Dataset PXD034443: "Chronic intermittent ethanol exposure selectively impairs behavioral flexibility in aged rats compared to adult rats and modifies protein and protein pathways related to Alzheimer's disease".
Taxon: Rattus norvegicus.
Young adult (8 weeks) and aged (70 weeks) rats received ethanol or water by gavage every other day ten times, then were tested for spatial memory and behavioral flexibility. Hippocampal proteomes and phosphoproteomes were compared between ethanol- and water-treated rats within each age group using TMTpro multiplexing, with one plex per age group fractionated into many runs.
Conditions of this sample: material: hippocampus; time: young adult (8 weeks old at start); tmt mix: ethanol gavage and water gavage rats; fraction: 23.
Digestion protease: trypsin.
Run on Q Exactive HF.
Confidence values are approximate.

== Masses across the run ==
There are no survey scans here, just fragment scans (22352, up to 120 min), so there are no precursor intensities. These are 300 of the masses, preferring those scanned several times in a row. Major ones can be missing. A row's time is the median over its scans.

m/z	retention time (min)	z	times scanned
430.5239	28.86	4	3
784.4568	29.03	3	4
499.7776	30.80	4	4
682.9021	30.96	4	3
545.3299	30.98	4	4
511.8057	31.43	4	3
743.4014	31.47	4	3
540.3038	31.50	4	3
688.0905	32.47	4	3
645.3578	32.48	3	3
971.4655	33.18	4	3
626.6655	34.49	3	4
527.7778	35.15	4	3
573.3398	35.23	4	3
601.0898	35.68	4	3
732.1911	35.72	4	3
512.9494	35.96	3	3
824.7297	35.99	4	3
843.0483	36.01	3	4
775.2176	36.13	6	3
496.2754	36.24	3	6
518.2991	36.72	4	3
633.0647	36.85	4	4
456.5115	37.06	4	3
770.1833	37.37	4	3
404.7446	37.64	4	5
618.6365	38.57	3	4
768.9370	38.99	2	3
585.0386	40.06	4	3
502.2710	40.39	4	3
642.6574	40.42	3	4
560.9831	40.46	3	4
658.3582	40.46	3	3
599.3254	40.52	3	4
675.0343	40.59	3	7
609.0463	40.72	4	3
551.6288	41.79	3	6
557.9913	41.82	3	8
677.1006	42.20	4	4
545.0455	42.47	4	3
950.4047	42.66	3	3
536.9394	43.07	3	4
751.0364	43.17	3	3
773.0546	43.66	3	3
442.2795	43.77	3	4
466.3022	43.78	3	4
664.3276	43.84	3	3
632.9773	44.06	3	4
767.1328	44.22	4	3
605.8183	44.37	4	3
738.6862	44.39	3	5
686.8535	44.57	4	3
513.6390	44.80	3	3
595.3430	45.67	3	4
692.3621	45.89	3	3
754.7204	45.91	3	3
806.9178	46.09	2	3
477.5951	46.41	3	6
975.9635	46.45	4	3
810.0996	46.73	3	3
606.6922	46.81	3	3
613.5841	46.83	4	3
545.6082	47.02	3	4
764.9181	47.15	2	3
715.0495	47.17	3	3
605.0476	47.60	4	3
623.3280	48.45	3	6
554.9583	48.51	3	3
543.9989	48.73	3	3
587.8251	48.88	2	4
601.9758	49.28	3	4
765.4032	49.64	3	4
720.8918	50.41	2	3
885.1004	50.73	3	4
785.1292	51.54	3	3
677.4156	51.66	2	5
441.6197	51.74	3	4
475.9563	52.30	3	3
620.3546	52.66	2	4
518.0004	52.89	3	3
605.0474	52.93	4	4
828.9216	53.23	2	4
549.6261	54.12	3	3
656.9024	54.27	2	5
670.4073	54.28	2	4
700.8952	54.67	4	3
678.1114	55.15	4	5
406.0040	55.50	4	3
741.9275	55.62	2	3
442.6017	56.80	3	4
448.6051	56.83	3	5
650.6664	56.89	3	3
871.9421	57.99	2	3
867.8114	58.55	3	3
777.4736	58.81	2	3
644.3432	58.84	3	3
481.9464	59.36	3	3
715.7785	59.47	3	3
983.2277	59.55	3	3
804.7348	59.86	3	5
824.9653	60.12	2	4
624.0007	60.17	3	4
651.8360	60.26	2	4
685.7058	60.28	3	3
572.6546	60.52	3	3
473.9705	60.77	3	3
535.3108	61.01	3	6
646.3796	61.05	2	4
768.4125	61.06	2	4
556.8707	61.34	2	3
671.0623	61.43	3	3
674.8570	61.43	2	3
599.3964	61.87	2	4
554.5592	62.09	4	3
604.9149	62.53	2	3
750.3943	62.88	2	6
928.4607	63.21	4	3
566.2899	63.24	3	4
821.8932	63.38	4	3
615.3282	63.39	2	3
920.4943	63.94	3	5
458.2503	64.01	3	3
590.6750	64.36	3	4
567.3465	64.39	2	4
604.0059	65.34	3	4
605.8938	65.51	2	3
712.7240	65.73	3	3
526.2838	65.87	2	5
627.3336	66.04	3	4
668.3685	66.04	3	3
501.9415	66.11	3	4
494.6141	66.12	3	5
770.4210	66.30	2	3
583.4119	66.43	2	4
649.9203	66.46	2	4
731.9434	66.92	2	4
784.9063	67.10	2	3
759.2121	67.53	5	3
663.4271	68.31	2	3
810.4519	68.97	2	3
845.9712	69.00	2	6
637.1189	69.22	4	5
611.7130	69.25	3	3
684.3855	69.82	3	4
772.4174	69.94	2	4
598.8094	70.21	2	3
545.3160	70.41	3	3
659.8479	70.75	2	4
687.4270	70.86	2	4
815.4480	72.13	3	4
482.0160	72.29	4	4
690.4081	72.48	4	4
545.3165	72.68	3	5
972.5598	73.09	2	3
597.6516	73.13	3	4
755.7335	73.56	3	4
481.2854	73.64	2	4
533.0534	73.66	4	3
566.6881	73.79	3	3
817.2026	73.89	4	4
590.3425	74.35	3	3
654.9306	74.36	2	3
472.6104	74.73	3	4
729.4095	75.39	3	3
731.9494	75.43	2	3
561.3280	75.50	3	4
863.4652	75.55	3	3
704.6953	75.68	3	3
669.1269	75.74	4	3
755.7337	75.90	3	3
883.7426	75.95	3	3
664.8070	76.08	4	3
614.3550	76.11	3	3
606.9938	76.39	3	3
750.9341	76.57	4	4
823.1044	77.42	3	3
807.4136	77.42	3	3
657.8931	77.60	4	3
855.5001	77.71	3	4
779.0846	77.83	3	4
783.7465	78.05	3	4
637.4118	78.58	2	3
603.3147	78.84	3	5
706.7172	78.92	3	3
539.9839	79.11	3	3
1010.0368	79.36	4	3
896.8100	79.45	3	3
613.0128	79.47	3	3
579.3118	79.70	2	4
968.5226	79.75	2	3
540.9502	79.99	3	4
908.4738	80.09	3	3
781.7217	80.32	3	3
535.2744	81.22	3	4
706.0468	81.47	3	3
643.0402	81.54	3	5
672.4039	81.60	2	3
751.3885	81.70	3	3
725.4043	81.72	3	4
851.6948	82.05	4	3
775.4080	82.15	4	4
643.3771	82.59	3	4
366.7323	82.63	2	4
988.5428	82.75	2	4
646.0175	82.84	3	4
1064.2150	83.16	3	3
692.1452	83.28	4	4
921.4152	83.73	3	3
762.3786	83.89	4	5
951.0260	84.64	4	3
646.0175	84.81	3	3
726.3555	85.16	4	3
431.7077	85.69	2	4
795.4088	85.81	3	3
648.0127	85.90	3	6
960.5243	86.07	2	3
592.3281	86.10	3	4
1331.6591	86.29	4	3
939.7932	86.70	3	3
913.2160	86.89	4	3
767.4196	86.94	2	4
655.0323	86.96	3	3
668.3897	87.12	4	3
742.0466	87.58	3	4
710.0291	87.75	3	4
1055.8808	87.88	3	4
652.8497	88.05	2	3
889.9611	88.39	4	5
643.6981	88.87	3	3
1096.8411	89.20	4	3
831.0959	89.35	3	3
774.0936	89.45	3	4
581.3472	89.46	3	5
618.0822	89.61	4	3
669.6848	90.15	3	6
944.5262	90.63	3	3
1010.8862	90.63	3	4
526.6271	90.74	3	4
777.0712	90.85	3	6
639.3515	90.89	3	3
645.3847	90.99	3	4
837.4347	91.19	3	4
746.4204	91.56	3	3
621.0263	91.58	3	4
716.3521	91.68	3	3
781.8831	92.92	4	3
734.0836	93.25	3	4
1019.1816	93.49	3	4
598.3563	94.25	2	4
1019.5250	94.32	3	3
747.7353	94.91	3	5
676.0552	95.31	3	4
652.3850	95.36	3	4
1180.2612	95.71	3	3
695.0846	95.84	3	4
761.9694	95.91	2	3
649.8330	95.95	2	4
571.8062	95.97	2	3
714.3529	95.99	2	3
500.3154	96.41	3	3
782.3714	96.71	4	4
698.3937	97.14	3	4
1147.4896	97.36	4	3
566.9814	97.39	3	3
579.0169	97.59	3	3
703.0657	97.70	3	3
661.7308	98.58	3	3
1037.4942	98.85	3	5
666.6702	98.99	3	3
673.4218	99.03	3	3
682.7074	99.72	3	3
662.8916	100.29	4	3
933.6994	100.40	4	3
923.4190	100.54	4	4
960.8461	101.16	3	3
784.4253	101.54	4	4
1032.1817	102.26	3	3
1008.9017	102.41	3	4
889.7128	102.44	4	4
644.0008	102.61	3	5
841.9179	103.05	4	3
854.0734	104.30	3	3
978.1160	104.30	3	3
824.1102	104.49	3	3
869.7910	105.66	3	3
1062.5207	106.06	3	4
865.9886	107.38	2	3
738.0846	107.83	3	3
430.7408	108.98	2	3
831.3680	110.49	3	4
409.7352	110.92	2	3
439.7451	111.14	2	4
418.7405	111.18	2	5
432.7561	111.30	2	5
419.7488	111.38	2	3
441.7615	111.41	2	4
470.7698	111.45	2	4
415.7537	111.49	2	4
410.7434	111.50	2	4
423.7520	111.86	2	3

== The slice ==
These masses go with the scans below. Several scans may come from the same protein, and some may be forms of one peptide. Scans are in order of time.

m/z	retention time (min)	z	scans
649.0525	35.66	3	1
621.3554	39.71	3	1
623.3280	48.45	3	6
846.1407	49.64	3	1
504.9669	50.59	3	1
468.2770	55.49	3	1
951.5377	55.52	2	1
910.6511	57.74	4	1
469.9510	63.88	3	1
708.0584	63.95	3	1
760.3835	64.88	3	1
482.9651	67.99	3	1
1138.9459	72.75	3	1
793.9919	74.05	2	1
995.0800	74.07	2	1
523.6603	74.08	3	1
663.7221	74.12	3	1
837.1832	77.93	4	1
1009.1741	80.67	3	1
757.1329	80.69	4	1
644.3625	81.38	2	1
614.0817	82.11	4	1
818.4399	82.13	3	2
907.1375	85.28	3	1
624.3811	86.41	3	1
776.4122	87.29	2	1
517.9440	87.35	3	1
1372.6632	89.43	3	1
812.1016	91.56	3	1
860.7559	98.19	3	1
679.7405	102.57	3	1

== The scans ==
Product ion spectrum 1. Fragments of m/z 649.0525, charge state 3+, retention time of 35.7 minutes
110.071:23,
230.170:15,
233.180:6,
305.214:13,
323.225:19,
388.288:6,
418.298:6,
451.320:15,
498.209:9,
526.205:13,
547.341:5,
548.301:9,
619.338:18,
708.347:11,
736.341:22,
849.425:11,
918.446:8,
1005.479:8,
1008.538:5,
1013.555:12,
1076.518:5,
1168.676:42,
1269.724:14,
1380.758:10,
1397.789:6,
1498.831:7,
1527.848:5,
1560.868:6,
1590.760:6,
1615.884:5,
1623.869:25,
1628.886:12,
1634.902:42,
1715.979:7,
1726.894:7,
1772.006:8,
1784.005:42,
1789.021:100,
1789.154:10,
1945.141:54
Ion assignments: y1 +K(+304.21) at 451.32; y7 at 1527.85; b1 +(+304.21)-I at 418.30; b2 +E at 547.34; p at 1945.14; whole tag at 305.21
Leading candidate: (+304.21)-IEK(+304.21)QEEEK(+304.21)
Match confidence: 0.90
Other candidates: none

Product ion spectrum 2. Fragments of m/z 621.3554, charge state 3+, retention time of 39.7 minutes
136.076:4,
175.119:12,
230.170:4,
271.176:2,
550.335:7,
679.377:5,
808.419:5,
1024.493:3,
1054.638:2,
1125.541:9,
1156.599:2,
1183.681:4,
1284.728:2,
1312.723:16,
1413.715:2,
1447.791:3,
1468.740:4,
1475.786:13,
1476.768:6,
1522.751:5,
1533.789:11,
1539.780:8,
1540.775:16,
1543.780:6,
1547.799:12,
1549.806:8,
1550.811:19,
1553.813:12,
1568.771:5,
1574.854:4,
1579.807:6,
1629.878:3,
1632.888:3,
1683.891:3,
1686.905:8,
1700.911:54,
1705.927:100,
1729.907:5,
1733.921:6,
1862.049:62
Ion assignments: y1 +R at 175.12; y4 +YVI at 550.34; y5 +E at 679.38; y6 +E at 808.42; y8 +SE at 1024.49; y9 +T at 1125.54; b4 at 1054.64; b5 +E at 1183.68; b6 +E at 1312.72; b7 +Y at 1475.79; b8 +V at 1574.85; y2-NH3 at 271.18; a6 at 1284.73; a7 at 1447.79; p at 1862.05; immonium Y at 136.08
Leading candidate: (+304.21)-K(+304.21)TSEEEYVIR
Match confidence: 0.99
Other candidates: none

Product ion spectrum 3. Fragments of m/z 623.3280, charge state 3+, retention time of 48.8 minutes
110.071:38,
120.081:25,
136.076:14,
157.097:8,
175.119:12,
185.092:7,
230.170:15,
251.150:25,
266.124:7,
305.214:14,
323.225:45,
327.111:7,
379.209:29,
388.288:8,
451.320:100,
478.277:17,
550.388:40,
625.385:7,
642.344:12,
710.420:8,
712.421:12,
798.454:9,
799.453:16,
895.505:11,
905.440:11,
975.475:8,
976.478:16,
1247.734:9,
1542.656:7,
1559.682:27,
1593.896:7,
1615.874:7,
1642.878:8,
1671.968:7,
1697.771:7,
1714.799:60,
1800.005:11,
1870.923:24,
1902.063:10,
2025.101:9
Ion assignments: y1 +K(+304.21) at 451.32; y2 +V at 550.39; y3 +C(+57.02) at 710.42; b2 +LH at 251.15; b3 +Q at 379.21; b4 +V at 478.28; internal PS-CO at 157.10; internal PS at 185.09; internal HQ at 266.12; immonium H at 110.07; immonium F at 120.08; immonium Y at 136.08; whole tag at 305.21
Leading candidate: LHQVYFDAPSC(+57.02)VK(+304.21)
Match confidence: 0.99
Other candidates: none

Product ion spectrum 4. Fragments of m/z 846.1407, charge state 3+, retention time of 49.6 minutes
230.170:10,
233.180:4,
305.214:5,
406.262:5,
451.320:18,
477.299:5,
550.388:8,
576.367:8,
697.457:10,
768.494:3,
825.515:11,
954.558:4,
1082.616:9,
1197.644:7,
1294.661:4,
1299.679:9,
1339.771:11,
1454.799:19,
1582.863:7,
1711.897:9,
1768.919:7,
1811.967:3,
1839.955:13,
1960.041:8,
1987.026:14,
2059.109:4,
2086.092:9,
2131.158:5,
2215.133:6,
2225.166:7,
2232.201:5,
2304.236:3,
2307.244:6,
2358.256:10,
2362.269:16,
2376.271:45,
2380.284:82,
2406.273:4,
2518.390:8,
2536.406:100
Ion assignments: y1 +K(+304.21) at 451.32; y2 +V at 550.39; y3 +F at 697.46; y4 +A at 768.49; y5 +G at 825.52; y6 +E at 954.56; y7 +Q at 1082.62; y8 +D at 1197.64; y14 at 2131.16; b1 +(+304.21)-T at 406.26; b2 +A at 477.30; b3 +V at 576.37; b7 at 1339.77; b8 +D at 1454.80; b9 +Q at 1582.86; b10 +E at 1711.90; b11 +G at 1768.92; b12 +A at 1839.96; b13 +F at 1987.03; b14 +V at 2086.09; y9-H2O at 1294.66; a12 at 1811.97; p at 2536.41; whole tag at 305.21
Leading candidate: (+304.21)-TAVSEK(+304.21)DDQEGAFVK(+304.21)
Match confidence: 0.99
Other candidates: none

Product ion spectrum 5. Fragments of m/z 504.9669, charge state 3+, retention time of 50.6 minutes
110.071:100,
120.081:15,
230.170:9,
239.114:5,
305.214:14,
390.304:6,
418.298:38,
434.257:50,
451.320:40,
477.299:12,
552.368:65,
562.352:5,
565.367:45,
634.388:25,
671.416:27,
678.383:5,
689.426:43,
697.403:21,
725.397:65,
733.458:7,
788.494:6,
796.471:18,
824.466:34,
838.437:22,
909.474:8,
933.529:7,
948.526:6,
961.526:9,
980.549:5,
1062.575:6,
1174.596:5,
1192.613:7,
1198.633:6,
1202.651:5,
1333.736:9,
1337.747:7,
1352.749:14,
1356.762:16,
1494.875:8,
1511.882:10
Ion assignments: y1 +K(+304.21) at 451.32; y2 +T at 552.37; y3 +H at 689.43; y4 +V at 788.49; y5 +C(+57.02) at 948.53; b1 +(+304.21)-L at 418.30; b2 +F at 565.37; b3 +C(+57.02) at 725.40; b4 +V at 824.47; b5 +H at 961.53; b6 +T at 1062.58; y3-H2O at 671.42; a1 at 390.30; a3 at 697.40; a4 at 796.47; a5 at 933.53; internal HT at 239.11; immonium H at 110.07; immonium F at 120.08; whole tag at 305.21
Leading candidate: (+304.21)-LFC(+57.02)VHTK(+304.21)
Match confidence: 0.99
Other candidates: none

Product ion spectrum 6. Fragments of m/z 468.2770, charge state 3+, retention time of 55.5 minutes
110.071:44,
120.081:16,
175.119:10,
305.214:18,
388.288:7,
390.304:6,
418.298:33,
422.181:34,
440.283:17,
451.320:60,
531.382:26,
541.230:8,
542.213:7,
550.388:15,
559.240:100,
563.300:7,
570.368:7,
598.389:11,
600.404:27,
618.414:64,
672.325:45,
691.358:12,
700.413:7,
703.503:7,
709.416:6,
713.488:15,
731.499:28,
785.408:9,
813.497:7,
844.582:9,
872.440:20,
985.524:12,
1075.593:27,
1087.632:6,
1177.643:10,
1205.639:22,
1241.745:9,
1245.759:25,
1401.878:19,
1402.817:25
Ion assignments: y1 +R at 175.12; y3 +SC(+57.02) at 422.18; y4 +H at 559.24; y5 +I at 672.33; y6 +I at 785.41; y7 +S at 872.44; y8 +I at 985.52; b1 +(+304.21)-L at 418.30; b2 +I at 531.38; b3 +S at 618.41; b4 +I at 731.50; b5 +I at 844.58; y4-H2O at 541.23; y4-NH3 at 542.21; b3-H2O at 600.40; b4-H2O at 713.49; a1 at 390.30; a4 at 703.50; p at 1402.82; immonium H at 110.07; whole tag at 305.21
Leading candidate: (+304.21)-LISIIHSC(+57.02)R
Match confidence: 0.99
Other candidates: none

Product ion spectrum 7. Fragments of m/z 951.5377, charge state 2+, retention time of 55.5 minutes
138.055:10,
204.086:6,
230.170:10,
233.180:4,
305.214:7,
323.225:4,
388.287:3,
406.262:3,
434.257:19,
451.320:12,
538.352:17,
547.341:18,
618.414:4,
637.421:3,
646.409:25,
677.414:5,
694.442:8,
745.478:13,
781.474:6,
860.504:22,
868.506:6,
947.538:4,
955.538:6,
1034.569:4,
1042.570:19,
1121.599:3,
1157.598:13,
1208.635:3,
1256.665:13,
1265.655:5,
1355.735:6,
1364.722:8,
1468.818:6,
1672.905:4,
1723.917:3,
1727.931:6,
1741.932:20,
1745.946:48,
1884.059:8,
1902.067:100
Ion assignments: y1 +K(+304.21) at 451.32; y2 +S at 538.35; y3 +V at 637.42; y4 +G at 694.44; y5 +S at 781.47; y6 +S at 868.51; y7 +S at 955.54; y8 +S at 1042.57; y9 +D at 1157.60; y10 +V at 1256.67; y11 +V at 1355.74; y12 +L at 1468.82; b1 +(+304.21)-E at 434.26; b2 +L at 547.34; b3 +V at 646.41; b4 +V at 745.48; b5 +D at 860.50; b6 +S at 947.54; b7 +S at 1034.57; b8 +S at 1121.60; b9 +S at 1208.64; b10 +G at 1265.66; b11 +V at 1364.72; y4-NH3 at 677.41; a1 at 406.26; a3 at 618.41; p at 1902.07; whole tag at 305.21
Leading candidate: (+304.21)-ELVVDSSSSGVSK(+304.21)
Match confidence: 0.99
Other candidates: none

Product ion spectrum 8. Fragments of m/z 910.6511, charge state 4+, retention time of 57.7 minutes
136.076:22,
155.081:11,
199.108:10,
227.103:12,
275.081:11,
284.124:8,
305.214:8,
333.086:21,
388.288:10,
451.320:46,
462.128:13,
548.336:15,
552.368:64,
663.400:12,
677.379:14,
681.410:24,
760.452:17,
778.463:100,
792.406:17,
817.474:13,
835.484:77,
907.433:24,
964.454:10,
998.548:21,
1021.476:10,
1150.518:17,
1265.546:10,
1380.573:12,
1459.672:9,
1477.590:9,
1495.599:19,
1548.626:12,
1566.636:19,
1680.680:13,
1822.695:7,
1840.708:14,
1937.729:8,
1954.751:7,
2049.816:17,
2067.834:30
Ion assignments: y1 +K(+304.21) at 451.32; y2 +T at 552.37; y3 +E at 681.41; y4 +P at 778.46; y5 +G at 835.48; y6 +Y at 998.55; y10 at 1459.67; b2 +DK(+304.21) at 548.34; b3 +E at 677.38; b4 +D at 792.41; b5 +D at 907.43; b6 +G at 964.45; b7 +G at 1021.48; b8 +E at 1150.52; b9 +D at 1265.55; b10 +D at 1380.57; b11 +D at 1495.60; b12 +A at 1566.64; b13 +N at 1680.68; b14 +C(+57.02) at 1840.71; b15 +N at 1954.75; b16 +L at 2067.83; y3-H2O at 663.40; y4-H2O at 760.45; y5-H2O at 817.47; b11-H2O at 1477.59; b12-H2O at 1548.63; b14-H2O at 1822.70; b15-NH3 at 1937.73; b16-H2O at 2049.82; internal GP at 155.08; internal PE-CO at 199.11; internal PE at 227.10; internal NC(+57.02) at 275.08; internal GPE at 284.12; internal C(+57.02)GD at 333.09; internal C(+57.02)GDE at 462.13; immonium Y at 136.08; whole tag at 305.21
Leading candidate: DK(+304.21)EDDGGEDDDANC(+57.02)NLIC(+57.02)GDEYGPETK(+304.21)
Match confidence: 0.98
Other candidates: none

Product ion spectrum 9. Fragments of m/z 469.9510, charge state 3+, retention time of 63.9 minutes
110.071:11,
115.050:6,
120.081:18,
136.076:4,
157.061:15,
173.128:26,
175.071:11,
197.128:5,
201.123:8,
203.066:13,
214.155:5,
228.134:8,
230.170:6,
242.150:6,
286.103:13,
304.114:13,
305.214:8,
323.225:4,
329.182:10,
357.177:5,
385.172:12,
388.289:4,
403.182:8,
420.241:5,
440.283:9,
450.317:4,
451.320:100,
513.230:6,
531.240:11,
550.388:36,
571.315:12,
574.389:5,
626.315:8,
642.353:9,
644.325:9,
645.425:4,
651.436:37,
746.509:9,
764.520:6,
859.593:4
Ion assignments: y1 +K(+304.21) at 451.32; y2 +V at 550.39; y3 +T at 651.44; y4 +L at 764.52; b2 +SD at 203.07; b3 +T at 304.11; b4 +V at 403.18; b5 +Q at 531.24; b6 +L at 644.33; y4-H2O at 746.51; y5-H2O at 859.59; b3-H2O at 286.10; b4-H2O at 385.17; b5-H2O at 513.23; b6-H2O at 626.32; a2 at 175.07; internal TV-CO at 173.13; internal TV at 201.12; internal QL-CO at 214.16; internal VQ at 228.13; internal QL at 242.15; internal TVQ at 329.18; whole tag at 305.21
Leading candidate: SDTVQLLTVK(+304.21)
Match confidence: 0.99
Other candidates: none

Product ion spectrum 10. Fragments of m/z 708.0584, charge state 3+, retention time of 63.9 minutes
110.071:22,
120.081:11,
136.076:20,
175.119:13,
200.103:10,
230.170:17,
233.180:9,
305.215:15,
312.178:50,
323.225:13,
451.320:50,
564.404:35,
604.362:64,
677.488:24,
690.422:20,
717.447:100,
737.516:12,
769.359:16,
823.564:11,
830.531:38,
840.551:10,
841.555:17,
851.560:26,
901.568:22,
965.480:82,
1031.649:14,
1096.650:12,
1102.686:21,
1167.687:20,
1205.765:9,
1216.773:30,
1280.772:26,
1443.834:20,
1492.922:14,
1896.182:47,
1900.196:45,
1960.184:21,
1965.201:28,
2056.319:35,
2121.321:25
Ion assignments: y1 +R at 175.12; y2 +H at 312.18; y6 at 769.36; y8 +PV at 965.48; b3 +(+304.21)-AID at 604.36; b4 +L at 717.45; b5 +I at 830.53; b6 +A at 901.57; immonium H at 110.07; whole tag at 305.22
Leading candidate: (+304.21)-AIDLIAQQPVNEVDHR
Match confidence: 0.99
Other candidates: none

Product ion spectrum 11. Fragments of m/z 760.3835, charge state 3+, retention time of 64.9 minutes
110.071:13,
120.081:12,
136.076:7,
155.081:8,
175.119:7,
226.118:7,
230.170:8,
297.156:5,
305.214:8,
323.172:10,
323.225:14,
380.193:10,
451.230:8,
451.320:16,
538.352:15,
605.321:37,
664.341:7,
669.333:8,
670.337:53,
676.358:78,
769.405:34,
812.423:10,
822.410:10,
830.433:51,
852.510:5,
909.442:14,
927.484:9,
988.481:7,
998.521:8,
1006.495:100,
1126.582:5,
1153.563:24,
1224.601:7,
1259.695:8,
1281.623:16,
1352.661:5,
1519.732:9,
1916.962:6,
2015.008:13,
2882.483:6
Ion assignments: y1 +R at 175.12; y5^2 at 297.16; y6 +A at 664.34; y8 +SA at 822.41; y9 +S at 909.44; y10 +P at 1006.50; y11 +F at 1153.56; y12 +A at 1224.60; y13 +G at 1281.62; y14 +A at 1352.66; b4 at 605.32; b5 +A at 676.36; b7 +PG at 830.43; b8 +P at 927.48; b9 +A at 998.52; b11 +GA at 1126.58; y10-H2O at 988.48; b7-H2O at 812.42; internal PG at 155.08; internal APG at 226.12; internal APGP at 323.17; internal PGPAG at 380.19; internal PGPAGA at 451.23; immonium F at 120.08; whole tag at 305.21
Leading candidate: (+304.21)-GGADAPGPAGAFPSSAASFSPR
Match confidence: 0.99
Other candidates: none

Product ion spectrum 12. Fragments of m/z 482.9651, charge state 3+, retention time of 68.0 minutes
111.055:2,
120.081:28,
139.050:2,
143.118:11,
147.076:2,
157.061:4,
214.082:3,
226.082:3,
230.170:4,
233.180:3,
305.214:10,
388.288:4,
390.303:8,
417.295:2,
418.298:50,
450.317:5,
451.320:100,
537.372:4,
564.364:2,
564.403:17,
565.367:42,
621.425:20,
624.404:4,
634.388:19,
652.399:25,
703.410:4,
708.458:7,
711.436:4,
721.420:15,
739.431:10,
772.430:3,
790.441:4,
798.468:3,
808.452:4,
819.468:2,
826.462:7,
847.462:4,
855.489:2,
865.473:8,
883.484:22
Ion assignments: y1 +K(+304.21) at 451.32; y2 +L at 564.40; y3 +G at 621.43; y4 +S at 708.46; b1 +(+304.21)-L at 418.30; b2 +F at 565.37; b3 +S at 652.40; b4 +S at 739.43; b5 +S at 826.46; b6 +G at 883.48; b3-H2O at 634.39; b4-H2O at 721.42; b5-H2O at 808.45; b6-H2O at 865.47; a1 at 390.30; a2 at 537.37; a3 at 624.40; a4 at 711.44; a5 at 798.47; a6 at 855.49; immonium F at 120.08; whole tag at 305.21
Leading candidate: (+304.21)-LFSSSGLK(+304.21)
Match confidence: 0.99
Other candidates: none

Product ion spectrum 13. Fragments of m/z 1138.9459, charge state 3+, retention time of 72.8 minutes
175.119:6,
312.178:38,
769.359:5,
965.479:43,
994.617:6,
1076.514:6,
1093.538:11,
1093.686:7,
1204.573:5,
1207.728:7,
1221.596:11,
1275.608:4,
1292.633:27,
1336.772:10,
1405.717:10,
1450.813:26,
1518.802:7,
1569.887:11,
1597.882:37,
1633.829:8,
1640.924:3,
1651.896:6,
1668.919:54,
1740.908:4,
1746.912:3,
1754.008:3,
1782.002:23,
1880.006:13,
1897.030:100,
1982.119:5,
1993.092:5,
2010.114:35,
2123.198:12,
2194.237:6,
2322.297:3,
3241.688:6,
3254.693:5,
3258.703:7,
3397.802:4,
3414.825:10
Relative to scan 10, this peptide measures about 1292.66 Da heavier. Recurring here: that scan's y1, y2, y6 and y8. Shifted by that mass: scan 10's b3 to 1897.03 (b11 here), b4 to 2010.11 (b12 here), b5 to 2123.20 (b13 here), b6 to 2194.24 (b14 here).
Ion assignments: y1 +R at 175.12; y2 +H at 312.18; y6 at 769.36; y8 +PV at 965.48; y9 +Q at 1093.54; y10 +Q at 1221.60; y11 +A at 1292.63; y12 +I at 1405.72; y13 +L at 1518.80; y14 +D at 1633.83; y15 +I at 1746.91; b3 +(+304.21)-QK(+304.21)E at 994.62; b4 +V at 1093.69; b5 +N at 1207.73; b6 +E at 1336.77; b7 +N at 1450.81; b8 +F at 1597.88; b9 +A at 1668.92; b10 +I at 1782.00; b11 +D at 1897.03; b12 +L at 2010.11; b13 +I at 2123.20; b14 +A at 2194.24; b15 +Q at 2322.30; y9-NH3 at 1076.51; y10-NH3 at 1204.57; b9-NH3 at 1651.90; b11-NH3 at 1880.01; b12-NH3 at 1993.09; a8 at 1569.89; a9 at 1640.92; a10 at 1754.01; a12 at 1982.12; p at 3414.83
Leading candidate: (+304.21)-QK(+304.21)EVNENFAIDLIAQQPVNEVDHR
Match confidence: 0.99
Other candidates: none

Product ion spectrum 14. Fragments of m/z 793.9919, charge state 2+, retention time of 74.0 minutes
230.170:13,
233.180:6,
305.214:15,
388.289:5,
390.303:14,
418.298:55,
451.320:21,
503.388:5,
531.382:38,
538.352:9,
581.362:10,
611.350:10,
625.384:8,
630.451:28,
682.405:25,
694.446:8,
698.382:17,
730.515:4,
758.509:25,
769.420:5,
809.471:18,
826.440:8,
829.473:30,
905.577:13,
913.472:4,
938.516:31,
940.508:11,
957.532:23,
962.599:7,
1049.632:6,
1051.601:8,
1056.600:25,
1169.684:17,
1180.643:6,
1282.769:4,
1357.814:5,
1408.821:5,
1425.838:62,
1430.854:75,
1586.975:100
Ion assignments: y1 +K(+304.21) at 451.32; y2 +S at 538.35; y3 +S at 625.38; y4 +G at 682.41; y5 +F at 829.47; y6 +Q at 957.53; y7 +V at 1056.60; y8 +I at 1169.68; b1 +(+304.21)-L at 418.30; b2 +I at 531.38; b3 +V at 630.45; b4 +Q at 758.51; b5 +F at 905.58; b6 +G at 962.60; b7 +S at 1049.63; y6-NH3 at 940.51; a1 at 390.30; a2 at 503.39; a4 at 730.52; p at 1586.98; whole tag at 305.21
Leading candidate: (+304.21)-LIVQFGSSK(+304.21)
Match confidence: 0.99
Other candidates: none

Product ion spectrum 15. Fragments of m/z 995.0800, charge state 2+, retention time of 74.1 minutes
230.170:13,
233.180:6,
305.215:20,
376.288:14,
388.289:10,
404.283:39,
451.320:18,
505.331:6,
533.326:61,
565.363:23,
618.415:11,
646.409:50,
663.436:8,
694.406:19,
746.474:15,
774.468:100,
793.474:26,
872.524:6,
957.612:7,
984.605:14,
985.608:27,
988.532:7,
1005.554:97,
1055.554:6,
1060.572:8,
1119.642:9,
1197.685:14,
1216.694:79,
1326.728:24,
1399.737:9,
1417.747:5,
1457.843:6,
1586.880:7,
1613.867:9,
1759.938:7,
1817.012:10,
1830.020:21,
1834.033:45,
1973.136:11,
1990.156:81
Ion assignments: y1 +K(+304.21) at 451.32; y2 +N at 565.36; y3 +E at 694.41; y4 +V at 793.47; y6 +PD at 1005.55; b1 +(+304.21)-V at 404.28; b2 +E at 533.33; b3 +I at 646.41; b4 +Q at 774.47; b6 +PL at 984.61; y6-NH3 at 988.53; y8-H2O at 1197.69; y9-NH3 at 1326.73; a1 at 376.29; a2 at 505.33; a3 at 618.42; a4 at 746.47; whole tag at 305.22
Leading candidate: (+304.21)-VEIQPLPDVENK(+304.21)
Match confidence: 0.99
Other candidates: none

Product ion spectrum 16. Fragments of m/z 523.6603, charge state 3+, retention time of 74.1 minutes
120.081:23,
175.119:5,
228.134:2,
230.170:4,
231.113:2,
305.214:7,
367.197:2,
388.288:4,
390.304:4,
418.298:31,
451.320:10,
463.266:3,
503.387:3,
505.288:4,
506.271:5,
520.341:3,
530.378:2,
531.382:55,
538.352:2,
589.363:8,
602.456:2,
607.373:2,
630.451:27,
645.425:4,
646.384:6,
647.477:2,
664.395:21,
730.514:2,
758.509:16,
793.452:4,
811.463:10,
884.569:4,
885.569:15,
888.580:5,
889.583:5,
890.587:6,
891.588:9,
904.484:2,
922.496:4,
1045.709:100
Compared with scan 14, the neutral mass is about 18.01 Da lighter. Recurring here: scan 14's b1, b2, b3, b4, y1 and y2. Moved by the same mass: that scan's y3 to 607.37, y4 to 664.40, y5 to 811.46.
Ion assignments: y1 +K(+304.21) at 451.32; y2 +S at 538.35; y3 +S(-18.01) at 607.37; y4 +G at 664.40; y5 +F at 811.46; b1 +(+304.21)-L at 418.30; b2 +I at 531.38; b3 +V at 630.45; b4 +Q at 758.51; y2-H2O at 520.34; y3-H2O at 589.36; y4-H2O at 646.38; y5-H2O at 793.45; y6-NH3 at 922.50; a1 at 390.30; a2 at 503.39; a3 at 602.46; a4 at 730.51; internal VQ at 228.13; immonium F at 120.08; whole tag at 305.21
Leading candidate: (+304.21)-LIVQFGS(-18.01)SK(+304.21)
Match confidence: 0.80
Other candidates: (+304.21)-LIVQFGSS(-18.01)K(+304.21) (prob. 0.10)
The doubt is over which residue is modified.

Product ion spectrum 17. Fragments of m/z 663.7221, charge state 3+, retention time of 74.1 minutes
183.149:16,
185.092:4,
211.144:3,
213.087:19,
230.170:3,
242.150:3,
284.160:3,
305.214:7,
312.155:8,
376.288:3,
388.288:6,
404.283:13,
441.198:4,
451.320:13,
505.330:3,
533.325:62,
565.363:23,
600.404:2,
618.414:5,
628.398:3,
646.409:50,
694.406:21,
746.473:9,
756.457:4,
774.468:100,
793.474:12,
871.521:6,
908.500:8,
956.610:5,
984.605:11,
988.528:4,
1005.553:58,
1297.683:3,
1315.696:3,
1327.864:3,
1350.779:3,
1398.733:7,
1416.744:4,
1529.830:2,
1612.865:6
Same neutral mass as scan 15, at another charge and at about the same time. Recurring here: scan 15's b3, b4, b6, y1, y2, y3, y4 and y6.
Ion assignments: y1 +K(+304.21) at 451.32; y2 +N at 565.36; y3 +E at 694.41; y4 +V at 793.47; y5 +D at 908.50; y6 +P at 1005.55; b1 +(+304.21)-V at 404.28; b2 +E at 533.33; b3 +I at 646.41; b4 +Q at 774.47; b5 +P at 871.52; b6 +L at 984.61; y6-NH3 at 988.53; b3-H2O at 628.40; b4-H2O at 756.46; a1 at 376.29; a2 at 505.33; a3 at 618.41; a4 at 746.47; a6 at 956.61; internal PL-CO at 183.15; internal PD-CO at 185.09; internal PL at 211.14; internal PD at 213.09; internal IQ at 242.15; internal PDV at 312.16; internal PDVE at 441.20; whole tag at 305.21
Leading candidate: (+304.21)-VEIQPLPDVENK(+304.21)
Match confidence: 0.99
Other candidates: none

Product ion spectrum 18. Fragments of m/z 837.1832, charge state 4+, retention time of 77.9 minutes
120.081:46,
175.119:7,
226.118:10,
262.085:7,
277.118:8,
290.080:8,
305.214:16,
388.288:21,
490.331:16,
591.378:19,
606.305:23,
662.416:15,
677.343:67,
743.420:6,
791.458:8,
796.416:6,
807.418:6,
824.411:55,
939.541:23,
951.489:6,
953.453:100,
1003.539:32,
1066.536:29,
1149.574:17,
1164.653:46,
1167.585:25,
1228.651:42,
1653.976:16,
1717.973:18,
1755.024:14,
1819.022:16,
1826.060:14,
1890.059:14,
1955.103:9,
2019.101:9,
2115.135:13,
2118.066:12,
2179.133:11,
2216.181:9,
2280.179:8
Ion assignments: y1 +R at 175.12; y6 at 807.42; y8 +PV at 1003.54; y10 +PQ at 1228.65; y12 +GK(+304.21) at 1717.97; y13 +T at 1819.02; y14 +A at 1890.06; y15 +E at 2019.10; y16 +C(+57.02) at 2179.13; y17 +T at 2280.18; b3 +(+304.21)-EGD at 606.31; b4 +A at 677.34; b5 +F at 824.41; b6 +E at 953.45; b7 +L at 1066.54; b8 +T at 1167.59; b14 at 2118.07; y6-CH4SO at 743.42; y8-CH4SO at 939.54; y10-CH4SO at 1164.65; y12-CH4SO at 1653.98; y13-CH4SO at 1755.02; y14-CH4SO at 1826.06; y15-CH4SO at 1955.10; y16-CH4SO at 2115.14; y17-CH4SO at 2216.18; b8-H2O at 1149.57; a5 at 796.42; internal PQ at 226.12; internal TC(+57.02) at 262.09; internal FE at 277.12; internal C(+57.02)E at 290.08; internal GK(+304.21) at 490.33; internal TGK(+304.21) at 591.38; internal ATGK(+304.21) at 662.42; immonium F at 120.08; whole tag at 305.21
Leading candidate: (+304.21)-EGDAFELTC(+57.02)EATGK(+304.21)PQPVM(+15.99)VTWVR
Match confidence: 0.99
Other candidates: none

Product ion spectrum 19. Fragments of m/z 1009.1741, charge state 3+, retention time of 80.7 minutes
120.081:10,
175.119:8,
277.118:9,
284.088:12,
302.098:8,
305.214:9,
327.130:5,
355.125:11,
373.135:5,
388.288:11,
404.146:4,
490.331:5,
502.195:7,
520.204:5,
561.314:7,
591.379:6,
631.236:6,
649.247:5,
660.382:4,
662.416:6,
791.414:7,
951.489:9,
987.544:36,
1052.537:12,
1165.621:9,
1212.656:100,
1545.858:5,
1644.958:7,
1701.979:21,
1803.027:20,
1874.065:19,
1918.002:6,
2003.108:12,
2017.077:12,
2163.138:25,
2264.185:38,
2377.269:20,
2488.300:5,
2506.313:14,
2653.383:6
Ion assignments: y1 +R at 175.12; y4 +TWV at 561.31; y5 +V at 660.38; y8 +PVM at 987.54; y10 +PQ at 1212.66; y11 +K(+304.21) at 1644.96; y12 +G at 1701.98; y13 +T at 1803.03; y14 +A at 1874.07; y15 +E at 2003.11; y16 +C(+57.02) at 2163.14; y17 +T at 2264.19; y18 +L at 2377.27; y19 +E at 2506.31; y20 +F at 2653.38; b3 +EGD at 302.10; b4 +A at 373.14; b5 +F at 520.20; b6 +E at 649.25; y19-H2O at 2488.30; b3-H2O at 284.09; b4-H2O at 355.13; b5-H2O at 502.20; b6-H2O at 631.24; internal FE at 277.12; internal GK(+304.21) at 490.33; internal TGK(+304.21) at 591.38; internal ATGK(+304.21) at 662.42; immonium F at 120.08; whole tag at 305.21
Leading candidate: EGDAFELTC(+57.02)EATGK(+304.21)PQPVMVTWVR
Match confidence: 0.99
Other candidates: none

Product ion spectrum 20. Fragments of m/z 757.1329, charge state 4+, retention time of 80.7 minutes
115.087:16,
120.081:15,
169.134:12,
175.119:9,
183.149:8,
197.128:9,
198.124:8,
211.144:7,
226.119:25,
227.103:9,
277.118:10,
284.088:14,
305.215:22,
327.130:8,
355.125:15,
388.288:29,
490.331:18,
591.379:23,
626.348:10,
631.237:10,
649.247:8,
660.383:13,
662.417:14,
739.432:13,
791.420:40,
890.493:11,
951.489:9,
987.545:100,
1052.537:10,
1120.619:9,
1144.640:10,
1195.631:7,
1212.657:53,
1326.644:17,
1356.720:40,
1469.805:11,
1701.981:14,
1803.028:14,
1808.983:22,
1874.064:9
Same neutral mass as scan 19, in a different charge state and at about the same time. The peaks in common include that scan's b6, y1, y5, y8, y10, y12, y13 and y14.
Ion assignments: y1 +R at 175.12; y5 at 660.38; y6 +M at 791.42; y7 +V at 890.49; y8 +P at 987.55; y10 +PQ at 1212.66; y12 +GK(+304.21) at 1701.98; y13 +T at 1803.03; y14 +A at 1874.06; b6 at 649.25; y10-NH3 at 1195.63; b3-H2O at 284.09; b4-H2O at 355.13; b6-H2O at 631.24; internal PV-CO at 169.13; internal PV at 197.13; internal PQ-CO at 198.12; internal PQ at 226.12; internal FE at 277.12; internal GK(+304.21) at 490.33; internal TGK(+304.21) at 591.38; internal ATGK(+304.21) at 662.42; immonium F at 120.08; whole tag at 305.22
Leading candidate: EGDAFELTC(+57.02)EATGK(+304.21)PQPVMVTWVR
Match confidence: 0.90
Other candidates: none

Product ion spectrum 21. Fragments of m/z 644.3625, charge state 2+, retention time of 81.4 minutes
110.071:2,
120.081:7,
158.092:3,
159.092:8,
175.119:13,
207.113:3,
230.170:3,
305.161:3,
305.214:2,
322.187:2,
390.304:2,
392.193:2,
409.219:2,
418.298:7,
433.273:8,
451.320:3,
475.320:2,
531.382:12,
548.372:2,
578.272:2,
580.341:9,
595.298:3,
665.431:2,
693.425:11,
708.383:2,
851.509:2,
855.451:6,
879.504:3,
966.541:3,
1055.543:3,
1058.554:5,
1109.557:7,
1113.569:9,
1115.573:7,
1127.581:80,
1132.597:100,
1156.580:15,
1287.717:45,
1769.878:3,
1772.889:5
Ion assignments: y1 +R at 175.12; y2 +F at 322.19; y3 +S at 409.22; y4 +W at 595.30; y5 +L at 708.38; y6 +F at 855.45; b1 +(+304.21)-Q at 433.27; b2 +F at 580.34; b3 +L at 693.43; b4 +W at 879.50; b5 +S at 966.54; y1-NH3 at 158.09; y2-NH3 at 305.16; y3-NH3 at 392.19; y4-NH3 at 578.27; a3 at 665.43; a4 at 851.51; p at 1287.72; immonium F at 120.08; immonium W at 159.09; whole tag at 305.21
Leading candidate: (+304.21)-QFLWSFR
Match confidence: 0.99
Other candidates: none

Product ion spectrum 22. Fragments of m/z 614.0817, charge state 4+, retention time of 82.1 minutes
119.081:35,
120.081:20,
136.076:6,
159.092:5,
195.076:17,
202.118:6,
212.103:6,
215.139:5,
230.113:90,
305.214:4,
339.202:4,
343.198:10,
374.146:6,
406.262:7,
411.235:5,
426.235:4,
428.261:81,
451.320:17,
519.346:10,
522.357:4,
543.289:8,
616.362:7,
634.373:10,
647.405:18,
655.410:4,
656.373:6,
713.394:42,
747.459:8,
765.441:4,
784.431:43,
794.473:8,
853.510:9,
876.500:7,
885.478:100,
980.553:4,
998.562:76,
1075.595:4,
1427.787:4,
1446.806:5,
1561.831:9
Ion assignments: y1 +K(+304.21) at 451.32; y2 +A at 522.36; y4 +EN at 765.44; b3 +(+304.21)-DLT at 634.37; b4 +L at 747.46; b5 +E at 876.50; b7 +QA at 1075.60; b3-H2O at 616.36; immonium Y at 136.08; whole tag at 305.21
Leading candidate: (+304.21)-DLTLEQAYSYTVENAK(+304.21)
Match confidence: 0.90
Other candidates: none

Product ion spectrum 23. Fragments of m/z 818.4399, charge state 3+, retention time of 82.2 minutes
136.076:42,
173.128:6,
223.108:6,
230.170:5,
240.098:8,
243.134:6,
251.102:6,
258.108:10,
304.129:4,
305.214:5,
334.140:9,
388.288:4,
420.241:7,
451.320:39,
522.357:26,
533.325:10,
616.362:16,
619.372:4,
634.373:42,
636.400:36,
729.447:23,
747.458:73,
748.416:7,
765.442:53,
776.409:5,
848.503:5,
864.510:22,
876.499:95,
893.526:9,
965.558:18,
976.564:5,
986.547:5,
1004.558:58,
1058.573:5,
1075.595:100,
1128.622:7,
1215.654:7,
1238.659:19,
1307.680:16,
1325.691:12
The same neutral mass as scan 22, at another charge and at about the same time. Recurring here: scan 22's b3, b4, b5, b7, y1, y2 and y4.
Ion assignments: y1 +K(+304.21) at 451.32; y2 +A at 522.36; y3 +N at 636.40; y4 +E at 765.44; y5 +V at 864.51; y6 +T at 965.56; y7 +Y at 1128.62; y8 +S at 1215.65; b1 +(+304.21)-D at 420.24; b2 +L at 533.33; b3 +T at 634.37; b4 +L at 747.46; b5 +E at 876.50; b6 +Q at 1004.56; b7 +A at 1075.60; b8 +Y at 1238.66; b9 +S at 1325.69; y3-NH3 at 619.37; y4-NH3 at 748.42; b3-H2O at 616.36; b4-H2O at 729.45; b6-H2O at 986.55; b7-NH3 at 1058.57; b9-H2O at 1307.68; a5 at 848.50; a6 at 976.56; internal YS-CO at 223.11; internal EQ-H2O at 240.10; internal LE at 243.13; internal YS at 251.10; internal EQ at 258.11; immonium Y at 136.08; whole tag at 305.21
Leading candidate: (+304.21)-DLTLEQAYSYTVENAK(+304.21)
Match confidence: 0.99
Other candidates: none

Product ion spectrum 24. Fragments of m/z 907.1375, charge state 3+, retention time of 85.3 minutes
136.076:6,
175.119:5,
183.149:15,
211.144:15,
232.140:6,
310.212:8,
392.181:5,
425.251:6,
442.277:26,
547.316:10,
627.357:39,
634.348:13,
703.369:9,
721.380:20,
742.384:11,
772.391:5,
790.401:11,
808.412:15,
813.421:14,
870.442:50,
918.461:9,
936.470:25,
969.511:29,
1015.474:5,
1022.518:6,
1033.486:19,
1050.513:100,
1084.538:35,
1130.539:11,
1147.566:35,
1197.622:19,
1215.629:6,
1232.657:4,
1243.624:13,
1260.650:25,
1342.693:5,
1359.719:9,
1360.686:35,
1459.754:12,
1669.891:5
Ion assignments: y1 +R at 175.12; y2 +G at 232.14; y4 +PL at 442.28; y6 +GQ at 627.36; y7 +D at 742.38; y8 +A at 813.42; y9 +G at 870.44; y10 +V at 969.51; y11 +D at 1084.54; y12 +L at 1197.62; y13 +Y at 1360.69; y14 +V at 1459.75; y16 +PL at 1669.89; b3 +(+304.21)-GAN at 547.32; b4 +S at 634.35; b5 +S at 721.38; b6 +S at 808.41; b7 +Q at 936.47; b8 +N at 1050.51; b9 +P at 1147.57; b10 +L at 1260.65; b11 +V at 1359.72; y4-NH3 at 425.25; b5-H2O at 703.37; b6-H2O at 790.40; b7-H2O at 918.46; b8-NH3 at 1033.49; b9-NH3 at 1130.54; b10-NH3 at 1243.62; b11-NH3 at 1342.69; a8 at 1022.52; a10 at 1232.66; internal PL-CO at 183.15; internal PL at 211.14; internal PLV at 310.21; internal YLD at 392.18; immonium Y at 136.08
Leading candidate: (+304.21)-GANSSSQNPLVYLDVGADGQPLGR
Match confidence: 0.99
Other candidates: none

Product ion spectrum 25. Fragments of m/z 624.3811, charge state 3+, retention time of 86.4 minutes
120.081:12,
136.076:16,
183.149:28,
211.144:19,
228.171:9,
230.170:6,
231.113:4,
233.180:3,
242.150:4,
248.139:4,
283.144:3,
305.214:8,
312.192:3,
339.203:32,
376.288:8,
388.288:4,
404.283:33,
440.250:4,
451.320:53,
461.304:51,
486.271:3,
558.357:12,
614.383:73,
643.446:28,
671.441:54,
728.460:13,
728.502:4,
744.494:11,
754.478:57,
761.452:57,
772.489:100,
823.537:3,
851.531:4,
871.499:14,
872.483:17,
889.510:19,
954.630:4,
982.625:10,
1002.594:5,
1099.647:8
Ion assignments: y1 +K(+304.21) at 451.32; y2 +Y at 614.38; y3 +F at 761.45; y4 +Q at 889.51; y5 +L at 1002.59; y6 +P at 1099.65; b1 +(+304.21)-V at 404.28; b2 +G at 461.30; b3 +P at 558.36; b4 +I at 671.44; b5 +T at 772.49; b7 +PL at 982.63; y4-H2O at 871.50; y4-NH3 at 872.48; b5-H2O at 754.48; b6-H2O at 851.53; a1 at 376.29; a4 at 643.45; a5 at 744.49; a7 at 954.63; internal PI-CO at 183.15; internal PI at 211.14; internal LQ at 242.15; internal PIT at 312.19; internal PLQ at 339.20; internal TPLQ at 440.25; internal PLQF at 486.27; immonium F at 120.08; immonium Y at 136.08; whole tag at 305.21
Leading candidate: (+304.21)-VGPITPLQFYK(+304.21)
Match confidence: 0.99
Other candidates: none

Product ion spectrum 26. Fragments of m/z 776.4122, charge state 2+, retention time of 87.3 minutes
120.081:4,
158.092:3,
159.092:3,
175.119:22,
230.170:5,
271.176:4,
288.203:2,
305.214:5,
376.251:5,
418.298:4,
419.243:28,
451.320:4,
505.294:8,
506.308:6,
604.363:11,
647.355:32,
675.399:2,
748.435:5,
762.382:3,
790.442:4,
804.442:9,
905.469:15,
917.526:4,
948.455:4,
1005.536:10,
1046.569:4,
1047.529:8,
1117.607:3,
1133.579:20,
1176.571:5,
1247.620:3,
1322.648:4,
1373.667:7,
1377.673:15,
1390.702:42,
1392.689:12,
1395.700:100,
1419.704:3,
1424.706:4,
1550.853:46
Ion assignments: y1 +R at 175.12; y2 +L at 288.20; y3 +M at 419.24; y5 +LD at 647.36; y6 +D at 762.38; y7 +W at 948.46; y8 +V at 1047.53; y9 +E at 1176.57; b1 +(+304.21)-A at 376.25; b2 +E at 505.29; b3 +V at 604.36; b4 +W at 790.44; b5 +D at 905.47; b7 +LD at 1133.58; y1-NH3 at 158.09; y2-NH3 at 271.18; immonium W at 159.09; whole tag at 305.21
Leading candidate: (+304.21)-AEVWDLDMLR
Match confidence: 0.99
Other candidates: none

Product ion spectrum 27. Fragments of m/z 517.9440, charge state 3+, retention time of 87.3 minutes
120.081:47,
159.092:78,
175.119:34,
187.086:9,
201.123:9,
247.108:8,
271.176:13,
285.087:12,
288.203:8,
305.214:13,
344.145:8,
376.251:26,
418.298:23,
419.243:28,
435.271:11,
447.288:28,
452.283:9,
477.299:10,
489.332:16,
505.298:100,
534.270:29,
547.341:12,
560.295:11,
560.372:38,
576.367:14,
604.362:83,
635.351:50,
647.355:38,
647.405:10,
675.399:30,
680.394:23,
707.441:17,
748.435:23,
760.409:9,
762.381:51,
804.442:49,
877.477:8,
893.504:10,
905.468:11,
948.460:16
Same neutral mass as scan 26, at another charge and at about the same time. Recurring here: that scan's b3, b5, y1, y2, y3, y5, y6 and y7.
Ion assignments: y1 +R at 175.12; y2 +L at 288.20; y3 +M at 419.24; y4 +D at 534.27; y5 +L at 647.36; y6 +D at 762.38; y7 +W at 948.46; b1 +(+304.21)-A at 376.25; b2 +E at 505.30; b3 +V at 604.36; b5 +WD at 905.47; y2-NH3 at 271.18; a2 at 477.30; a3 at 576.37; a5 at 877.48; internal DLD at 344.15; immonium W at 159.09; whole tag at 305.21
Leading candidate: (+304.21)-AEVWDLDMLR
Match confidence: 0.99
Other candidates: none

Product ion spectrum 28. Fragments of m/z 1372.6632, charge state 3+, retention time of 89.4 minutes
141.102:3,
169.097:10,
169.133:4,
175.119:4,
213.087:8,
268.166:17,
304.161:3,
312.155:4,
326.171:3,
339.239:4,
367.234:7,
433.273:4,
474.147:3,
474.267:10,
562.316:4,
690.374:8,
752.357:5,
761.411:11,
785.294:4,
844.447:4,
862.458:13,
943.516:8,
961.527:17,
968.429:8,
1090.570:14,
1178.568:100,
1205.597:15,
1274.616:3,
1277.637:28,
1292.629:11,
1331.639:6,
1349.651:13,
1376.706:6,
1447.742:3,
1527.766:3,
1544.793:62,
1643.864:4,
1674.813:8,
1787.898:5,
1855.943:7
Ion assignments: y1 +R at 175.12; y2 +E at 304.16; y4 +AV at 474.27; y6 +YD at 752.36; y8 +SE at 968.43; y10 +PL at 1178.57; y11 +V at 1277.64; y12 +V at 1376.71; y13 +A at 1447.74; y14 +P at 1544.79; y15 +V at 1643.86; y17 +PD at 1855.94; b1 +(+304.21)-Q at 433.27; b2 +E at 562.32; b3 +Q at 690.37; b4 +A at 761.41; b5 +T at 862.46; b6 +V at 961.53; b7 +E at 1090.57; b8 +D at 1205.60; b9 +S at 1292.63; b10 +G at 1349.65; b13 +PVE at 1674.81; b14 +I at 1787.90; b5-H2O at 844.45; b6-H2O at 943.52; b9-H2O at 1274.62; b10-H2O at 1331.64; b12-H2O at 1527.77; internal PA-CO at 141.10; internal PA at 169.10; internal DP at 213.09; internal VPA at 268.17; internal PDV at 312.16; internal PVE at 326.17; internal VPAV at 367.23; internal NEDD at 474.15
Leading candidate: (+304.21)-QEQATVEDSGPVEINEDDPDVPAVVPLSEYDAVER
Match confidence: 0.99
Other candidates: none

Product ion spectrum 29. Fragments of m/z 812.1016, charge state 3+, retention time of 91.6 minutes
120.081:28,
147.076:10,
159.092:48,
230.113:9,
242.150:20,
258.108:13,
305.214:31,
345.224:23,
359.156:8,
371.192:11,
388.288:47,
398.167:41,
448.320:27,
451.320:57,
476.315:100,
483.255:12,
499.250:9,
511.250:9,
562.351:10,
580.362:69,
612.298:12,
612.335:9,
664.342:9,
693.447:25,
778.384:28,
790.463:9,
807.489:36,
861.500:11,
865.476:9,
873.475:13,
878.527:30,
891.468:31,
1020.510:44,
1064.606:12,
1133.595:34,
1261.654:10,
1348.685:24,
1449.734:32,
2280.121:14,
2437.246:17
Ion assignments: y1 +K(+304.21) at 451.32; y2 +E at 580.36; y3 +L at 693.45; y4 +N at 807.49; y5 +A at 878.53; y6 +W at 1064.61; b2 +LQ at 242.15; b3 +E at 371.19; b4 +Q at 499.25; b5 +L at 612.34; b8 +GPV at 865.48; y2-H2O at 562.35; y4-NH3 at 790.46; y5-NH3 at 861.50; internal TQE at 359.16; immonium F at 120.08; immonium W at 159.09; whole tag at 305.21
Leading candidate: LQEQLGPVTQEFWANLEK(+304.21)
Match confidence: 0.99
Other candidates: none

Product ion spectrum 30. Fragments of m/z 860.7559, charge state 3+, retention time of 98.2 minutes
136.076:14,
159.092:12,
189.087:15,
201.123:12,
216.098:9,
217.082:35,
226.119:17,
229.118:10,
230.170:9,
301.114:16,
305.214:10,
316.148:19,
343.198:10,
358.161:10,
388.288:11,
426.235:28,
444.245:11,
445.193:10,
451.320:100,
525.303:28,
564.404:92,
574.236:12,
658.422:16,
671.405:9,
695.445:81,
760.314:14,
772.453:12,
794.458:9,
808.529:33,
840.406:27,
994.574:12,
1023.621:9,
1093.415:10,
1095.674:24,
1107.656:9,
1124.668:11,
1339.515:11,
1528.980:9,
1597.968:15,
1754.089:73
Ion assignments: y1 +K(+304.21) at 451.32; y2 +L at 564.40; y3 +M at 695.45; y4 +L at 808.53; y6 +SQ at 1023.62; y7 +T at 1124.67; b2 +SE at 217.08; b3 +V at 316.15; b4 +E at 445.19; b5 +E at 574.24; b6 +W at 760.31; b9 +SDM at 1093.42; b11-H2O at 1339.52; a2 at 189.09; internal TV at 201.12; internal SQ at 216.10; internal EV at 229.12; internal EVE at 358.16; immonium Y at 136.08; immonium W at 159.09; whole tag at 305.21
Leading candidate: SEVEEWSDMYTVTSQLMLK(+304.21)
Match confidence: 0.99
Other candidates: none

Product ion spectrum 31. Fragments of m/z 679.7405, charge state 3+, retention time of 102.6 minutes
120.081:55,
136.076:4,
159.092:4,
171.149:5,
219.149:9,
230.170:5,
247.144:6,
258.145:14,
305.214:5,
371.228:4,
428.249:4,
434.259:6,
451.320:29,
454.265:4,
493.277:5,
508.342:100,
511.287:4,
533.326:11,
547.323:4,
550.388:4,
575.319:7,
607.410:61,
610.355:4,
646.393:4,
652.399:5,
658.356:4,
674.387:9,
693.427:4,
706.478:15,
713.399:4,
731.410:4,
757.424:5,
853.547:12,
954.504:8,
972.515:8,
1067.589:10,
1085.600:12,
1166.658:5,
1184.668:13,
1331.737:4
Ion assignments: y1 +K(+304.21) at 451.32; y2 +G at 508.34; y3 +V at 607.41; y4 +V at 706.48; y5 +F at 853.55; b3 +SGL at 258.15; b4 +L at 371.23; b5 +G at 428.25; b6 +F at 575.32; b7 +V at 674.39; b8 +G at 731.41; b11 +PGS at 972.52; b12 +L at 1085.60; b13 +V at 1184.67; b14 +F at 1331.74; b8-H2O at 713.40; b11-H2O at 954.50; b12-H2O at 1067.59; b13-H2O at 1166.66; a6 at 547.32; a7 at 646.39; internal FV-CO at 219.15; internal FV at 247.14; internal PGSLV at 454.27; immonium F at 120.08; whole tag at 305.21
Leading candidate: SGLLGFVGPGSLVFVVGK(+304.21)
Match confidence: 0.99
Other candidates: none

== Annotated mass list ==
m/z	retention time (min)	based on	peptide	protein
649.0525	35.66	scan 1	(+304.21)-IEK(+304.21)QEEEK(+304.21)	Map7d2
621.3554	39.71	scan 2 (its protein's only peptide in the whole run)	(+304.21)-K(+304.21)TSEEEYVIR	Arhgef6 (rests on one peptide)
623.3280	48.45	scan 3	LHQVYFDAPSC(+57.02)VK(+304.21)	Syp
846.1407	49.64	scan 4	(+304.21)-TAVSEK(+304.21)DDQEGAFVK(+304.21)	Blmh
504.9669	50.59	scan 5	(+304.21)-LFC(+57.02)VHTK(+304.21)	Edc4
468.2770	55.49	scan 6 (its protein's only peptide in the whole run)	(+304.21)-LISIIHSC(+57.02)R	Esyt1 (rests on one peptide)
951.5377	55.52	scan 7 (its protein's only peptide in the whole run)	(+304.21)-ELVVDSSSSGVSK(+304.21)	Larp7 (rests on one peptide)
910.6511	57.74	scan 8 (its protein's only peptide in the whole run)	DK(+304.21)EDDGGEDDDANC(+57.02)NLIC(+57.02)GDEYGPETK(+304.21)	Dhx9 (rests on one peptide)
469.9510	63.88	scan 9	SDTVQLLTVK(+304.21)	Akap12
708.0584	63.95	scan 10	(+304.21)-AIDLIAQQPVNEVDHR	Ndufs6
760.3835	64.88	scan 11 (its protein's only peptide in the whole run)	(+304.21)-GGADAPGPAGAFPSSAASFSPR	Gas1 (rests on one peptide)
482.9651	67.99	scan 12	(+304.21)-LFSSSGLK(+304.21)	Akap12
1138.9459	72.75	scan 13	(+304.21)-QK(+304.21)EVNENFAIDLIAQQPVNEVDHR	Ndufs6
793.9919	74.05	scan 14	(+304.21)-LIVQFGSSK(+304.21)	Wars1
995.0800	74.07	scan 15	(+304.21)-VEIQPLPDVENK(+304.21)	Map7d2
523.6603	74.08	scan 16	(+304.21)-LIVQFGS(-18.01)SK(+304.21) (site uncertain)	Wars1
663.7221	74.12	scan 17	(+304.21)-VEIQPLPDVENK(+304.21)	Map7d2
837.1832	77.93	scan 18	(+304.21)-EGDAFELTC(+57.02)EATGK(+304.21)PQPVM(+15.99)VTWVR	Cadm1
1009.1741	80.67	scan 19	EGDAFELTC(+57.02)EATGK(+304.21)PQPVMVTWVR	Cadm1
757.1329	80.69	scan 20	EGDAFELTC(+57.02)EATGK(+304.21)PQPVMVTWVR	Cadm1
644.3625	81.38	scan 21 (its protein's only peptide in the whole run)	(+304.21)-QFLWSFR	Cyth2 (or a close relative) (rests on one peptide)
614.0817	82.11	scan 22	(+304.21)-DLTLEQAYSYTVENAK(+304.21)	Wars1
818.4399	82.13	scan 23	(+304.21)-DLTLEQAYSYTVENAK(+304.21)	Wars1
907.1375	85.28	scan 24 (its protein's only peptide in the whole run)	(+304.21)-GANSSSQNPLVYLDVGADGQPLGR	Ppif (rests on one peptide)
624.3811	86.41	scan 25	(+304.21)-VGPITPLQFYK(+304.21)	Blmh
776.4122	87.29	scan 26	(+304.21)-AEVWDLDMLR	Edc4
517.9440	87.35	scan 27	(+304.21)-AEVWDLDMLR	Edc4
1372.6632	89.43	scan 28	(+304.21)-QEQATVEDSGPVEINEDDPDVPAVVPLSEYDAVER	Akap12
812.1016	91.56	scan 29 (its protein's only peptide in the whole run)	LQEQLGPVTQEFWANLEK(+304.21)	Apoa1 (rests on one peptide)
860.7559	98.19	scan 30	SEVEEWSDMYTVTSQLMLK(+304.21)	Cadm1
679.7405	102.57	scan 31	SGLLGFVGPGSLVFVVGK(+304.21)	Dip2b

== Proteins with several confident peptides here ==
- Scans 1, 15 and 17: 2 peptides of MAP7 domain-containing protein 2 (Map7d2, D4A4L4). These scans cover residues 480-487 and 598-609 of its 763 residues.
- Scans 4 and 25: 2 peptides of Bleomycin hydrolase (Blmh, P70645). These scans cover residues 245-255 and 377-391 of its 454 residues.
- Scans 5, 26 and 27: 2 peptides of Enhancer of mRNA-decapping protein 4 (Edc4, Q3ZAV8). These scans cover residues 264-273 and 508-514 of its 1407 residues.
- Scans 9, 12 and 28: 3 peptides of A-kinase anchor protein 12 (Akap12, Q5QD51). These scans cover residues 175-184, 505-512 and 806-840 of its 1687 residues.
- Scans 10 and 13: 2 peptides of NADH dehydrogenase [ubiquinone] iron-sulfur protein 6, mitochondrial (Ndufs6, M0RAX2). These scans cover residues 54-77 of its 118 residues.
- Scans 14, 16, 22 and 23: 2 peptides of Tryptophan--tRNA ligase, cytoplasmic (Wars1, Q6P7B0). These scans cover residues 107-115 and 209-224 of its 481 residues.
- Scans 18, 19, 20 and 30: 2 peptides of Cell adhesion molecule 1 (Cadm1, Q6AYP5). These scans cover residues 193-211 and 262-285 of its 476 residues.